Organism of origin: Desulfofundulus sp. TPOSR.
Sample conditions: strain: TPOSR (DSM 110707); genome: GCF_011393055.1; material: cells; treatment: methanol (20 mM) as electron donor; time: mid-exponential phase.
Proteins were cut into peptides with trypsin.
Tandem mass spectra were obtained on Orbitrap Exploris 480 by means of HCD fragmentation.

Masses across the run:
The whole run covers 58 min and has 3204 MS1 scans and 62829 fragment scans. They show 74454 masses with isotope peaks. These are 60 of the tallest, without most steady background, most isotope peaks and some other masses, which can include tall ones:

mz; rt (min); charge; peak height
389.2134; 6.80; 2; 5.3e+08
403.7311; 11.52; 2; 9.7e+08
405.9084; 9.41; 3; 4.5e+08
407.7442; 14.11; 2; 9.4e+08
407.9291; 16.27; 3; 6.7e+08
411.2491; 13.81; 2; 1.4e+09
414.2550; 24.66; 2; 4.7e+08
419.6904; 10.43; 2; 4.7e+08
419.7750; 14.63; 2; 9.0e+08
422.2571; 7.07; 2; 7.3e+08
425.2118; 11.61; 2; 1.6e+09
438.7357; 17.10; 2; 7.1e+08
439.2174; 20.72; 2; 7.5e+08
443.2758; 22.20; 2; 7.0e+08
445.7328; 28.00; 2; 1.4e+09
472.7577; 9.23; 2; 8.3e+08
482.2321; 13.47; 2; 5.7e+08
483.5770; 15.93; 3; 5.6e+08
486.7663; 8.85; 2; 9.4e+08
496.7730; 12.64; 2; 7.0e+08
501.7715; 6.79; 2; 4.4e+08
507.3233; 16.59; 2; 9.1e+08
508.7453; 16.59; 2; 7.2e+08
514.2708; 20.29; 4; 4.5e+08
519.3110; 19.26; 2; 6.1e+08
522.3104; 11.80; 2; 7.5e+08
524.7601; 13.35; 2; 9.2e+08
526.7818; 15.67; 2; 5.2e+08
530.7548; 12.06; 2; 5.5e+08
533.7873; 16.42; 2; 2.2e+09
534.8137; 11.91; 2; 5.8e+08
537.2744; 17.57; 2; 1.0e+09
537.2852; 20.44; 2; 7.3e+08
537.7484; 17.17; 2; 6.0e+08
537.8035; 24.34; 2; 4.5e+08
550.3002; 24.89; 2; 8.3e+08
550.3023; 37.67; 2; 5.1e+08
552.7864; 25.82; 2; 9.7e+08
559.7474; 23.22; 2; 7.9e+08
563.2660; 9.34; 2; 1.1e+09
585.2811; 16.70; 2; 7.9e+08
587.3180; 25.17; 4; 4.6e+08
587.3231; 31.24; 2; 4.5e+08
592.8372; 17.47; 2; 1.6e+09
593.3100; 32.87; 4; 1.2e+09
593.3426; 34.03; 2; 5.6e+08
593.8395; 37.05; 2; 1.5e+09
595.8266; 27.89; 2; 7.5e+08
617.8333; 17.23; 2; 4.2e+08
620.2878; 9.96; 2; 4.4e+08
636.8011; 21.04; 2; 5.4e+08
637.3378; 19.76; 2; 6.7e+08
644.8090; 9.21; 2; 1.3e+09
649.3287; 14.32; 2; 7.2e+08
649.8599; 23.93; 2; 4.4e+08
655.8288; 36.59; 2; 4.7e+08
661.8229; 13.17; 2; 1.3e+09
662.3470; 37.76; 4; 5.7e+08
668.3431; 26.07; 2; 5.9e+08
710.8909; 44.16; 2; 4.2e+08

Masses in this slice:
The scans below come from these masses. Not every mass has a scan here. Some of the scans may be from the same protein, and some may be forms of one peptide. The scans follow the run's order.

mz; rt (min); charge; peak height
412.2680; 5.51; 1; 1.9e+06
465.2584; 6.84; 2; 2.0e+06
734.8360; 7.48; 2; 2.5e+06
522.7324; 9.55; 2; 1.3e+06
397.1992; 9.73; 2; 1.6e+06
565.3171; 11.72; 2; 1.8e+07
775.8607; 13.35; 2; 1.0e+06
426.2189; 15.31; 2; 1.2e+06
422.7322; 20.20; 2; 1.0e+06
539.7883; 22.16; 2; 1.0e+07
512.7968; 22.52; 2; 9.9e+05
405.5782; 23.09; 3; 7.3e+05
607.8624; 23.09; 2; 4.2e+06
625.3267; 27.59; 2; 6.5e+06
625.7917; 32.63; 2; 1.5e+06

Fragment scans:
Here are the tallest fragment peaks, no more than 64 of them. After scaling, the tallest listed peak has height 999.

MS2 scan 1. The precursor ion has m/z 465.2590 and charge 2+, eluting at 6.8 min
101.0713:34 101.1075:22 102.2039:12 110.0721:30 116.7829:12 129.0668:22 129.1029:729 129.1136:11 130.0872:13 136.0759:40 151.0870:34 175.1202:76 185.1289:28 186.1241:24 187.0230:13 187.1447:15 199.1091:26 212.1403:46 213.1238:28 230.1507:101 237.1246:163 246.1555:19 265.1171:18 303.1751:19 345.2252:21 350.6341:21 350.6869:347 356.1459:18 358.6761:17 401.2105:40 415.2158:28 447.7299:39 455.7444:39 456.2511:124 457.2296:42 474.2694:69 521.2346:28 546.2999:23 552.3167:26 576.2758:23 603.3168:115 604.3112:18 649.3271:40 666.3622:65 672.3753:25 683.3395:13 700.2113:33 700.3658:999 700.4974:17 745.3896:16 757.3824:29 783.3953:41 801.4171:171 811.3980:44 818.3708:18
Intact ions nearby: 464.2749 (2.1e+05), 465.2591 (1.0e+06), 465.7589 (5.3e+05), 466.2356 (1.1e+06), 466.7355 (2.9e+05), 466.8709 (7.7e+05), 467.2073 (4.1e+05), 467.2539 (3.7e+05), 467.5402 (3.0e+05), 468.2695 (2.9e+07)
Proposed peptide: KTPEEVAR
Estimated confidence: confident, 99%
Protein: Small ribosomal subunit protein uS5 (rpsE, A0A1M6G9G6, Desulfofundulus thermosubterraneus)
Ion assignments: 101.1075 [a1]; 129.1136 [immonium R]; 175.1202 [y1]; 199.1091 [int. TP]; 212.1403 [b2-H2O]; 213.1238 [b2-NH3]; 230.1507 [b2]; 246.1555 [y2]; 345.2252 [y3]; 350.6869 [y6(2+)]; 356.1459 [int. PEE]; 401.2105 [y7(2+)]; 456.2511 [b4]; 474.2694 [y4]; 603.3168 [y5]; 683.3395 [y6-NH3]; 700.3658 [y6]; 783.3953 [y7-H2O]; 801.4171 [y7]

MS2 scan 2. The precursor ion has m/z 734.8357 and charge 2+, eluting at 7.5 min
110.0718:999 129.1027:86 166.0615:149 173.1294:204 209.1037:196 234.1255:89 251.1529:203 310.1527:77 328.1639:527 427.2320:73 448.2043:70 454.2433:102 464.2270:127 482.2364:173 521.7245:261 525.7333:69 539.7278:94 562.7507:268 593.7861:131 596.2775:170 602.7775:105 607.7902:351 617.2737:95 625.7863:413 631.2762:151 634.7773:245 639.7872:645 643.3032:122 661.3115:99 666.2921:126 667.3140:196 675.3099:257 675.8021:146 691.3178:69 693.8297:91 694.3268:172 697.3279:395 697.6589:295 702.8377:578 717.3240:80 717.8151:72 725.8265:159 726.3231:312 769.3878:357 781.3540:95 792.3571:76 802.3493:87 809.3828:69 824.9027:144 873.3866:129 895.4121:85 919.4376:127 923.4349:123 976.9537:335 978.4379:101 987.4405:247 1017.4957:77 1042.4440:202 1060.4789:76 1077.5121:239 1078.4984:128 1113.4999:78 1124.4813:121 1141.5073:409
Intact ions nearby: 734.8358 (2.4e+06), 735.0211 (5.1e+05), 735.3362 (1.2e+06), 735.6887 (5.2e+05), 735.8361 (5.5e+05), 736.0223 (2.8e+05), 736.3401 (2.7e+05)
Proposed peptide: SLGSHNANNM[Oxidation]VHAT
Estimated confidence: confident, 99%
Protein: Small ribosomal subunit protein uS5 (rpsE, A0A1M6G9G6, Desulfofundulus thermosubterraneus)
Ion assignments: 110.0718 [immonium H]; 173.1294 [a2]; 209.1037 [int. HA]; 310.1527 [y3-H2O]; 328.1639 [y3]; 427.2320 [y4]; 448.2043 [b9(2+)]; 454.2433 [a5]; 464.2270 [b5-H2O]; 482.2364 [b5]; 521.7245 [b10(2+)]; 562.7507 [y10(2+)]; 596.2775 [b6]; 602.7775 [y12-CH4SO(2+)]; 631.2762 [b12-NH3(2+)]; 634.7773 [y12(2+)]; 639.7872 [b12(2+)]; 666.2921 [b13-H2O(2+)]; 667.3140 [b7]; 675.3099 [b13(2+)]; 691.3178 [y13(2+)]; 702.8377 [parent-CH4SO(2+)]; 725.8265 [parent-H2O(2+)]; 726.3231 [parent-NH3(2+)]; 781.3540 [b8]; 802.3493 [y7]; 873.3866 [y8]; 895.4121 [b9]; 923.4349 [y9-CH4SO]; 978.4379 [b10-CH4SO]; 987.4405 [y9]; 1042.4440 [b10]; 1077.5121 [b11-CH4SO]; 1124.4813 [y10]; 1141.5073 [b11]

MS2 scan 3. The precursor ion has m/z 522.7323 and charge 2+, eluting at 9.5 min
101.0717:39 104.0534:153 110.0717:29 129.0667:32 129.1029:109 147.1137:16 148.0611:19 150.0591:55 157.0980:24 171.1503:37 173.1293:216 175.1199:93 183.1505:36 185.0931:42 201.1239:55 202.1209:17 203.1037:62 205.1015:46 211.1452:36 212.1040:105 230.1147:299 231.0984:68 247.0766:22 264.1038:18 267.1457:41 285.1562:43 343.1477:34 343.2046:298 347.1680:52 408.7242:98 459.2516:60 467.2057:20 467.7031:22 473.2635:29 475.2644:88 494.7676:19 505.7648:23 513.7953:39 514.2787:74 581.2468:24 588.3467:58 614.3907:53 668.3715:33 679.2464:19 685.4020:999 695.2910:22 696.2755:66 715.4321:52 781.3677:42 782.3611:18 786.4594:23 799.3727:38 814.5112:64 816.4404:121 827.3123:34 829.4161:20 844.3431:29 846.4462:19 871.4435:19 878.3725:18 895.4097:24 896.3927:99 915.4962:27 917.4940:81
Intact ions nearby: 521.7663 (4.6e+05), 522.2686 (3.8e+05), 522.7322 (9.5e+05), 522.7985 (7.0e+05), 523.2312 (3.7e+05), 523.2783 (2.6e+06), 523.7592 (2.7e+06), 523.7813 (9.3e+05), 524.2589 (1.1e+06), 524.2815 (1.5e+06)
Proposed peptide: SLGSHNANNM
Estimated confidence: doubtful, 35%
Protein: Small ribosomal subunit protein uS5 (rpsE, A0A1M6G9G6, Desulfofundulus thermosubterraneus), if the peptide is right
Ion assignments: 104.0534 [immonium M]; 110.0717 [immonium H]; 150.0591 [y1]; 173.1293 [a2]; 201.1239 [b2]; 247.0766 [y2-NH3]; 264.1038 [y2]; 781.3677 [b8]; 827.3123 [y8-NH3]; 844.3431 [y8]; 878.3725 [b9-NH3]; 895.4097 [b9]

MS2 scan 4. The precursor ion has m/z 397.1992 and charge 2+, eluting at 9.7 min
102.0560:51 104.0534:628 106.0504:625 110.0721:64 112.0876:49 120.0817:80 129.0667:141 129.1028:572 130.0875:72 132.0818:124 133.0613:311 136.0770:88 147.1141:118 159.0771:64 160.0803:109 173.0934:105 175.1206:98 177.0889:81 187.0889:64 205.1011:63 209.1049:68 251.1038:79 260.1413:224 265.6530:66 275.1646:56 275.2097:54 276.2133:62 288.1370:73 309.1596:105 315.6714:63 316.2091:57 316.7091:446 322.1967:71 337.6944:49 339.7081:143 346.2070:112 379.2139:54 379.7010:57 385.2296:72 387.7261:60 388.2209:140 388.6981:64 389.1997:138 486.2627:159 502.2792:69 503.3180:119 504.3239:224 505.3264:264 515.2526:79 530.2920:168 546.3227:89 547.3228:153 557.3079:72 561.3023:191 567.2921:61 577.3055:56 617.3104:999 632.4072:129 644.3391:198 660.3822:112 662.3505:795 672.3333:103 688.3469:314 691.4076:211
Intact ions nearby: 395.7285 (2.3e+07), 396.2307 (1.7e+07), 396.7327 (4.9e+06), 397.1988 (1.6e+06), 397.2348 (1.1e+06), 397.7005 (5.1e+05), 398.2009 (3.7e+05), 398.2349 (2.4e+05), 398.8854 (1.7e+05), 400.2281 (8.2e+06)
Proposed peptide: MTRIDAS
Estimated confidence: confident, 98%
Protein: Small ribosomal subunit protein uS5 (rpsE, A0A1M6G9G6, Desulfofundulus thermosubterraneus)
Ion assignments: 104.0534 [immonium M]; 106.0504 [y1]; 112.0876 [immonium R-NH3]; 159.0771 [y2-H2O]; 177.0889 [y2]; 205.1011 [a2]; 309.1596 [b5(2+)]; 389.1997 [b3]; 502.2792 [b4]; 561.3023 [y5]; 617.3104 [b5]; 644.3391 [y6-H2O]; 662.3505 [y6]; 688.3469 [b6]

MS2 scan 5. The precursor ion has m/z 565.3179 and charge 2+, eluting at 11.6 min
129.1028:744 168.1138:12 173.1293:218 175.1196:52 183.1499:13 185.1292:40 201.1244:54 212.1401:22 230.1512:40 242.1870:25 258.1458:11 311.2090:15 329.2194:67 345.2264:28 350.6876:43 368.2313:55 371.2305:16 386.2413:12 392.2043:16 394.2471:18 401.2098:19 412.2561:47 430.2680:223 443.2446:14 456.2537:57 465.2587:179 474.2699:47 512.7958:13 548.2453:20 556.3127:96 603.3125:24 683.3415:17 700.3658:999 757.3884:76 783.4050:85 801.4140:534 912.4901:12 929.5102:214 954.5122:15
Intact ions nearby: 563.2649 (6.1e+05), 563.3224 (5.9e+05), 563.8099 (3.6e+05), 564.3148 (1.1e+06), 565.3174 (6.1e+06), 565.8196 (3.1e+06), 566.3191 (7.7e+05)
Compared with scan 1, this peptide measures about 200.12 Da heavier. The peaks in common include that scan's y1, y3, y4, y5, y6, y6(2+), y7 and y7(2+). Moved by the same mass: that scan's b2 to 430.2680 (b4 here).
Proposed peptide: SLKTPEEVAR
Estimated confidence: confident, 99%
Protein: Small ribosomal subunit protein uS5 (rpsE, A0A1M6G9G6, Desulfofundulus thermosubterraneus)
Ion assignments: 173.1293 [a2]; 175.1196 [y1]; 201.1244 [b2]; 212.1401 [int. KT-H2O]; 230.1512 [int. KT]; 242.1870 [int. LK]; 311.2090 [b3-H2O]; 329.2194 [b3]; 345.2264 [y3]; 350.6876 [y6(2+)]; 392.2043 [y7-H2O(2+)]; 401.2098 [y7(2+)]; 412.2561 [b4-H2O]; 430.2680 [b4]; 456.2537 [y4-H2O]; 465.2587 [y8(2+)]; 474.2699 [y4]; 512.7958 [y9-H2O(2+)]; 556.3127 [parent-H2O(2+)]; 603.3125 [y5]; 683.3415 [y6-NH3]; 700.3658 [y6]; 783.4050 [y7-H2O]; 801.4140 [y7]; 912.4901 [y8-NH3]; 929.5102 [y8]

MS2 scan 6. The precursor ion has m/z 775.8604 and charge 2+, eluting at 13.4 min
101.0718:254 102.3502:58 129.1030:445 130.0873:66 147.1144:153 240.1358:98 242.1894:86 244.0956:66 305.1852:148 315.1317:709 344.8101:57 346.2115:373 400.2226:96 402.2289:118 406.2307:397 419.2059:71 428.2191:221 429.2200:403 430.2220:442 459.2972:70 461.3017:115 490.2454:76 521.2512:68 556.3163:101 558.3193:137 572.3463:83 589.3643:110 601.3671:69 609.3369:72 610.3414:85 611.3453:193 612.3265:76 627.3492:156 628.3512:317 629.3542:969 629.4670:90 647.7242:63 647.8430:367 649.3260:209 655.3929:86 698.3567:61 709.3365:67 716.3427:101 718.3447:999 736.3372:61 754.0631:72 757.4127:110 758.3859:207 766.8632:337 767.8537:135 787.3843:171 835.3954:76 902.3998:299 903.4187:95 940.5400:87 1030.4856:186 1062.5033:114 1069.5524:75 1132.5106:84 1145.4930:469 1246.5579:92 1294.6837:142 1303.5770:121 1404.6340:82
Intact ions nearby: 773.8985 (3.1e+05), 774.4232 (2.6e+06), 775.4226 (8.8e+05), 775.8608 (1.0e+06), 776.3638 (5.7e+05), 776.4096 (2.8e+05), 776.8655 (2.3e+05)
Proposed peptide: DFRAPEADQDTGTK
Estimated confidence: confident, 99%
Protein: ATP-dependent helicase/nuclease subunit A (addA, A0A1M6H9V7, Desulfofundulus thermosubterraneus)
Ion assignments: 101.0718 [immonium Q]; 129.1030 [y1-H2O]; 130.0873 [y1-NH3]; 147.1144 [y1]; 305.1852 [y3]; 315.1317 [int. ADQ]; 406.2307 [y4]; 419.2059 [b3]; 490.2454 [b4]; 521.2512 [y5]; 649.3260 [y6]; 709.3365 [y13-H2O(2+)]; 716.3427 [b6]; 718.3447 [y13(2+)]; 766.8632 [parent-H2O(2+)]; 787.3843 [b7]; 835.3954 [y8]; 902.3998 [b8]; 1030.4856 [b9]; 1132.5106 [y11]; 1145.4930 [b10]; 1246.5579 [b11]; 1303.5770 [b12]; 1404.6340 [b13]

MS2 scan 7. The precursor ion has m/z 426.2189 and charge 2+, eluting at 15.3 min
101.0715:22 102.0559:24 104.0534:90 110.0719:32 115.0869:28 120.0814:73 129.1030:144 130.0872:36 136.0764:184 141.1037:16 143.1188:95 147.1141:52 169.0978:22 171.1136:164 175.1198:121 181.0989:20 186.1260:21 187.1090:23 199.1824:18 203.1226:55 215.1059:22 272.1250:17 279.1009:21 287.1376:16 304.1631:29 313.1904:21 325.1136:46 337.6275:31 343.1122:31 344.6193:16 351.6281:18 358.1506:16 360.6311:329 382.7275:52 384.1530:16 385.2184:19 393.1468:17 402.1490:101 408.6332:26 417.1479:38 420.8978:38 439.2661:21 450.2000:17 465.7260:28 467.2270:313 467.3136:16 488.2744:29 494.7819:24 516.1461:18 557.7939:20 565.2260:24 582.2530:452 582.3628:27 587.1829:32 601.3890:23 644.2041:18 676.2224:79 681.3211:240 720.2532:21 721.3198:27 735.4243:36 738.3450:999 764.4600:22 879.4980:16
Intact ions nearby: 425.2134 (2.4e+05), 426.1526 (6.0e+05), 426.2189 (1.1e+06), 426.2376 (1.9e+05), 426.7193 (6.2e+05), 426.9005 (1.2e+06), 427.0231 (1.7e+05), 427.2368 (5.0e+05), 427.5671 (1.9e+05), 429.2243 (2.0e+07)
Proposed peptide: LGVDYER
Estimated confidence: confident, 99%
Protein: Formyl-CoA transferase (SAMN02745219_00005, A0A1M6A4X7, Desulfofundulus thermosubterraneus)
Ion assignments: 102.0559 [immonium E]; 136.0764 [immonium Y]; 143.1188 [a2]; 171.1136 [b2]; 175.1198 [y1]; 187.1090 [int. VD-CO]; 215.1059 [int. VD]; 272.1250 [int. GVD]; 279.1009 [int. DY]; 287.1376 [y2-NH3]; 304.1631 [y2]; 450.2000 [y3-NH3]; 467.2270 [y3]; 565.2260 [y4-NH3]; 582.2530 [y4]; 681.3211 [y5]; 721.3198 [y6-NH3]; 738.3450 [y6]

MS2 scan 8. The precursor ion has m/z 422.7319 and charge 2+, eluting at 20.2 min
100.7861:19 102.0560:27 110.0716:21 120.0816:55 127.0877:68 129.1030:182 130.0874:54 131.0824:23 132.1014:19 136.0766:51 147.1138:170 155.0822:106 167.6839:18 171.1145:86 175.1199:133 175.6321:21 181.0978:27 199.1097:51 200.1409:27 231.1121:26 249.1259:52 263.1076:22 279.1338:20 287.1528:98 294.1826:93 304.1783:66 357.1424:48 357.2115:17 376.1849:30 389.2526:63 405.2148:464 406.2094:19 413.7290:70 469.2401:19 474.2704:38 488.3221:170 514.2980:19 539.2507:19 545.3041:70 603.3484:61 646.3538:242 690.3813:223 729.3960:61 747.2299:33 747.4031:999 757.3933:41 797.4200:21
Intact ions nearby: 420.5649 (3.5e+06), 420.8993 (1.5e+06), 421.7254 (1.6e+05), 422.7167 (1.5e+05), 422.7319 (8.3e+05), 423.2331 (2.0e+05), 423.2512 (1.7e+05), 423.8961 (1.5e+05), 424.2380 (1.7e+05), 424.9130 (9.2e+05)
Proposed peptide: PGSDVTIR
Estimated confidence: confident, 99%
Protein: 3-phosphoshikimate 1-carboxyvinyltransferase (aroA, A0A1M6HH97, Desulfofundulus thermosubterraneus)
Ion assignments: 127.0877 [a2]; 155.0822 [b2]; 175.1199 [y1]; 357.1424 [b4]; 389.2526 [y3]; 413.7290 [parent-H2O(2+)]; 488.3221 [y4]; 539.2507 [b6-H2O]; 603.3484 [y5]; 690.3813 [y6]; 729.3960 [y7-H2O]; 747.4031 [y7]

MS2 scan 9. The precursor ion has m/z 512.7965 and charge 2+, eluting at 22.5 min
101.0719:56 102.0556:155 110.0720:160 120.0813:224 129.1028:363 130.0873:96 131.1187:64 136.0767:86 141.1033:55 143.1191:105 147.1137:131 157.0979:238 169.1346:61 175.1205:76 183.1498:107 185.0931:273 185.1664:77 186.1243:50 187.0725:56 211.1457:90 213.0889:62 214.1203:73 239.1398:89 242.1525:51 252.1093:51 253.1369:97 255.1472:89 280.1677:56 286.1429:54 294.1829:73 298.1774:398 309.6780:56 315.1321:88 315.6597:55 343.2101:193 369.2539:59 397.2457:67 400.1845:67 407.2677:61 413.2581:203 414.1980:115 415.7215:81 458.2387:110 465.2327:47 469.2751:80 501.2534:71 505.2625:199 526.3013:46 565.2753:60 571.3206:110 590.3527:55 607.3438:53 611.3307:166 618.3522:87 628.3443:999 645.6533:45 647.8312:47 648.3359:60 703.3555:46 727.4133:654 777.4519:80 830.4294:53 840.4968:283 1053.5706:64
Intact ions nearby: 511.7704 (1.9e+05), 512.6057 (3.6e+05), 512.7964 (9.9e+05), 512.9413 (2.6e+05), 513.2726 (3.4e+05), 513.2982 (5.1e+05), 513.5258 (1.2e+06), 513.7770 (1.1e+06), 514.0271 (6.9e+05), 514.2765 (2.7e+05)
Proposed peptide: SPLVGLDAPR
Estimated confidence: confident, 99%
Protein: ATP-dependent helicase/nuclease subunit A (addA, A0A1M6H9V7, Desulfofundulus thermosubterraneus)
Ion assignments: 157.0979 [a2]; 175.1205 [y1]; 183.1498 [int. PL-CO]; 185.0931 [b2]; 187.0725 [int. DA]; 211.1457 [int. PL]; 255.1472 [y2-NH3]; 280.1677 [b3-H2O]; 286.1429 [int. GLD]; 298.1774 [b3]; 343.2101 [y3]; 369.2539 [a4]; 397.2457 [b4]; 458.2387 [y4]; 469.2751 [y9(2+)]; 571.3206 [y5]; 628.3443 [y6]; 727.4133 [y7]; 840.4968 [y8]

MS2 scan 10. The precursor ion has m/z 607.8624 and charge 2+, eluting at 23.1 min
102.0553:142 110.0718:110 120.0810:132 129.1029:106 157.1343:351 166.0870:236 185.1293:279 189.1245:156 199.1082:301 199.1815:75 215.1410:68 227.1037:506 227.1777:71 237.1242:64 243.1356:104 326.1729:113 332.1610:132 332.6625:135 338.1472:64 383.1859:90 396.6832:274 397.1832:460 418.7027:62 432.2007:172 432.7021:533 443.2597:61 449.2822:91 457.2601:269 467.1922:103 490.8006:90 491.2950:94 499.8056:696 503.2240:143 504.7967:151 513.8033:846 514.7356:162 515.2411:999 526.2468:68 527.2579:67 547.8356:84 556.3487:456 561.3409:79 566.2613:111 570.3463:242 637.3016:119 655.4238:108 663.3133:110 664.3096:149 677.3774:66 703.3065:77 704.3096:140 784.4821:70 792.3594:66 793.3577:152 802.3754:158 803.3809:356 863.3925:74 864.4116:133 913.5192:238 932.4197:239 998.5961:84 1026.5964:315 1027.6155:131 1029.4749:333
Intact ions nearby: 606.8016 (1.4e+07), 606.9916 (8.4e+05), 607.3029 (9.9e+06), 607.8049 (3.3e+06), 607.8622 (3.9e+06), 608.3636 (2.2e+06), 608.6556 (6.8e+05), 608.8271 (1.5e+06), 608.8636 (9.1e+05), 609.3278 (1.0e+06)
Proposed peptide: LRGKTVEELLG
Estimated confidence: fairly confident, 95%
Protein: Small ribosomal subunit protein uS5 (rpsE, A0A1M6G9G6, Desulfofundulus thermosubterraneus)
Ion assignments: 102.0553 [immonium E]; 189.1245 [y2]; 457.2601 [b8(2+)]; 504.7967 [b9-H2O(2+)]; 513.8033 [b9(2+)]; 556.3487 [b5]; 561.3409 [b10-H2O(2+)]; 570.3463 [b10(2+)]; 655.4238 [b6]; 784.4821 [b7]; 913.5192 [b8]; 1026.5964 [b9]

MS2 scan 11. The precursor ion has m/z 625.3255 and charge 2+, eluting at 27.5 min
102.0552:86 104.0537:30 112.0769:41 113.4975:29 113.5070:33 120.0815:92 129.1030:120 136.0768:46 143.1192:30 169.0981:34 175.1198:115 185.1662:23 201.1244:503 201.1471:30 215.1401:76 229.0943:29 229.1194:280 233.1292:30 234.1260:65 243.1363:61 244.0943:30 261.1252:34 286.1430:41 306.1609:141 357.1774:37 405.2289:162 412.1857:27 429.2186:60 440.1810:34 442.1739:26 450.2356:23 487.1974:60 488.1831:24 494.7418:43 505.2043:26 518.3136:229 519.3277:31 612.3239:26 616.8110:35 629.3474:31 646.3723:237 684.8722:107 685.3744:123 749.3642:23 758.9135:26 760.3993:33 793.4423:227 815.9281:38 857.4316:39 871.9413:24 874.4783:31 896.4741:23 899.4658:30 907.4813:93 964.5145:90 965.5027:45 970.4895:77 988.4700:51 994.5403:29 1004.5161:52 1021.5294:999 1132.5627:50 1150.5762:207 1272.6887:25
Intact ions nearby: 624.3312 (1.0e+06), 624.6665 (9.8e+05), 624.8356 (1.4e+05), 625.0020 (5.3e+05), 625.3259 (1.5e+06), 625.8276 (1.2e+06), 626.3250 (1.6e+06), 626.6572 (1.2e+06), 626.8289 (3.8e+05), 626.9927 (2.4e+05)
Proposed peptide: VEGGNFQLVMR
Estimated confidence: confident, 99%
Protein: UPF0251 protein SAMN02745219_01049 (SAMN02745219_01049, A0A1M6DY21, Desulfofundulus thermosubterraneus)
Ion assignments: 102.0552 [immonium E]; 104.0537 [immonium M]; 120.0815 [immonium F]; 175.1198 [y1]; 201.1244 [a2]; 229.0943 [int. GGN]; 229.1194 [b2]; 244.0943 [int. EGG]; 286.1430 [b3]; 306.1609 [y2]; 405.2289 [y3]; 440.1810 [b5-NH3]; 518.3136 [y4]; 616.8110 [parent-NH3(2+)]; 629.3474 [y5-NH3]; 646.3723 [y5]; 793.4423 [y6]; 907.4813 [y7]; 964.5145 [y8]; 1021.5294 [y9]; 1132.5627 [y10-H2O]; 1150.5762 [y10]

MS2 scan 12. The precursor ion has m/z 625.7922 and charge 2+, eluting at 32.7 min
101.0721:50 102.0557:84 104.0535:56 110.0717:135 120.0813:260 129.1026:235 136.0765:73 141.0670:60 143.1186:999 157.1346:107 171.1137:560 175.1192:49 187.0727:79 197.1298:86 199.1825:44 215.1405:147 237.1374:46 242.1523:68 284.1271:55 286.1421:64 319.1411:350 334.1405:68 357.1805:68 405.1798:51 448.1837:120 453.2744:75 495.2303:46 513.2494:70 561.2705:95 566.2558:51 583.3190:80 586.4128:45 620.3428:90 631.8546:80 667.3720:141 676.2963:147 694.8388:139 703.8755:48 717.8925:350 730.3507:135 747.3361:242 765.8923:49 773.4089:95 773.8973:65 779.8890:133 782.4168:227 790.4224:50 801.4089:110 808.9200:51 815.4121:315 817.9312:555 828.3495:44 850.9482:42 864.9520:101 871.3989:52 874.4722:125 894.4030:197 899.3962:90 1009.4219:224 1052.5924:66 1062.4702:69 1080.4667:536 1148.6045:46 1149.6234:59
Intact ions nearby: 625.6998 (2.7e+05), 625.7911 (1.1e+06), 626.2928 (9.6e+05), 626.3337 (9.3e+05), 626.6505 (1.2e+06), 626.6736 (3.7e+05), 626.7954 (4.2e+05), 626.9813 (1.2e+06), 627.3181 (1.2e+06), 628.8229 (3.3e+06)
Proposed peptide: AVADFADLEHY
Estimated confidence: confident, 99%
Protein: ATP-dependent helicase/nuclease subunit A (addA, A0A1M6H9V7, Desulfofundulus thermosubterraneus)
Ion assignments: 102.0557 [immonium E]; 110.0717 [immonium H]; 120.0813 [immonium F]; 136.0765 [immonium Y]; 143.1186 [a2]; 171.1137 [b2]; 187.0727 [int. AD]; 242.1523 [b3]; 286.1421 [int. VAD]; 319.1411 [y2]; 334.1405 [int. ADF]; 357.1805 [b4]; 405.1798 [int. ADFA]; 448.1837 [y3]; 561.2705 [y4]; 676.2963 [y5]; 747.3361 [y6]; 894.4030 [y7]; 1009.4219 [y8]; 1062.4702 [y9-H2O]; 1080.4667 [y9]

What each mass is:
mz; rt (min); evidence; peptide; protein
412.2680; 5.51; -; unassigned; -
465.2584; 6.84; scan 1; KTPEEVAR; rpsE
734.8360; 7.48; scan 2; SLGSHNANNM[Oxidation]VHAT; rpsE
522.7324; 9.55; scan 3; SLGSHNANNM (only a guess); rpsE, if the peptide is right
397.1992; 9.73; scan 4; MTRIDAS; rpsE
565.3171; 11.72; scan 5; SLKTPEEVAR; rpsE
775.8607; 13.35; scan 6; DFRAPEADQDTGTK; addA
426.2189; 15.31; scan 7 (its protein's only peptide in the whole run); LGVDYER; Formyl-CoA transferase (A0A1M6A4X7) (rests on one peptide)
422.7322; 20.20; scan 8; PGSDVTIR; aroA
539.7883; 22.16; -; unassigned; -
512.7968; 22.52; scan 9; SPLVGLDAPR; addA
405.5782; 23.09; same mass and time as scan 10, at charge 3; LRGKTVEELLG; rpsE
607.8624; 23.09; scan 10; LRGKTVEELLG; rpsE
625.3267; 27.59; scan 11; VEGGNFQLVMR; UPF0251 protein SAMN02745219_01049 (A0A1M6DY21)
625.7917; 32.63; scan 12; AVADFADLEHY; addA

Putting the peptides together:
- Scans 1, 2, 4, 5 and 10: 5 peptides of Small ribosomal subunit protein uS5 (rpsE, A0A1M6G9G6, Desulfofundulus thermosubterraneus). These scans cover residues 1-7, 127-140 and 146-166 of its 166 residues. Scan 3 may belong here too.
- Scans 6, 9 and 12: 3 peptides of ATP-dependent helicase/nuclease subunit A (addA, A0A1M6H9V7, Desulfofundulus thermosubterraneus). These scans cover residues 367-377, 550-563 and 681-690 of its 1304 residues.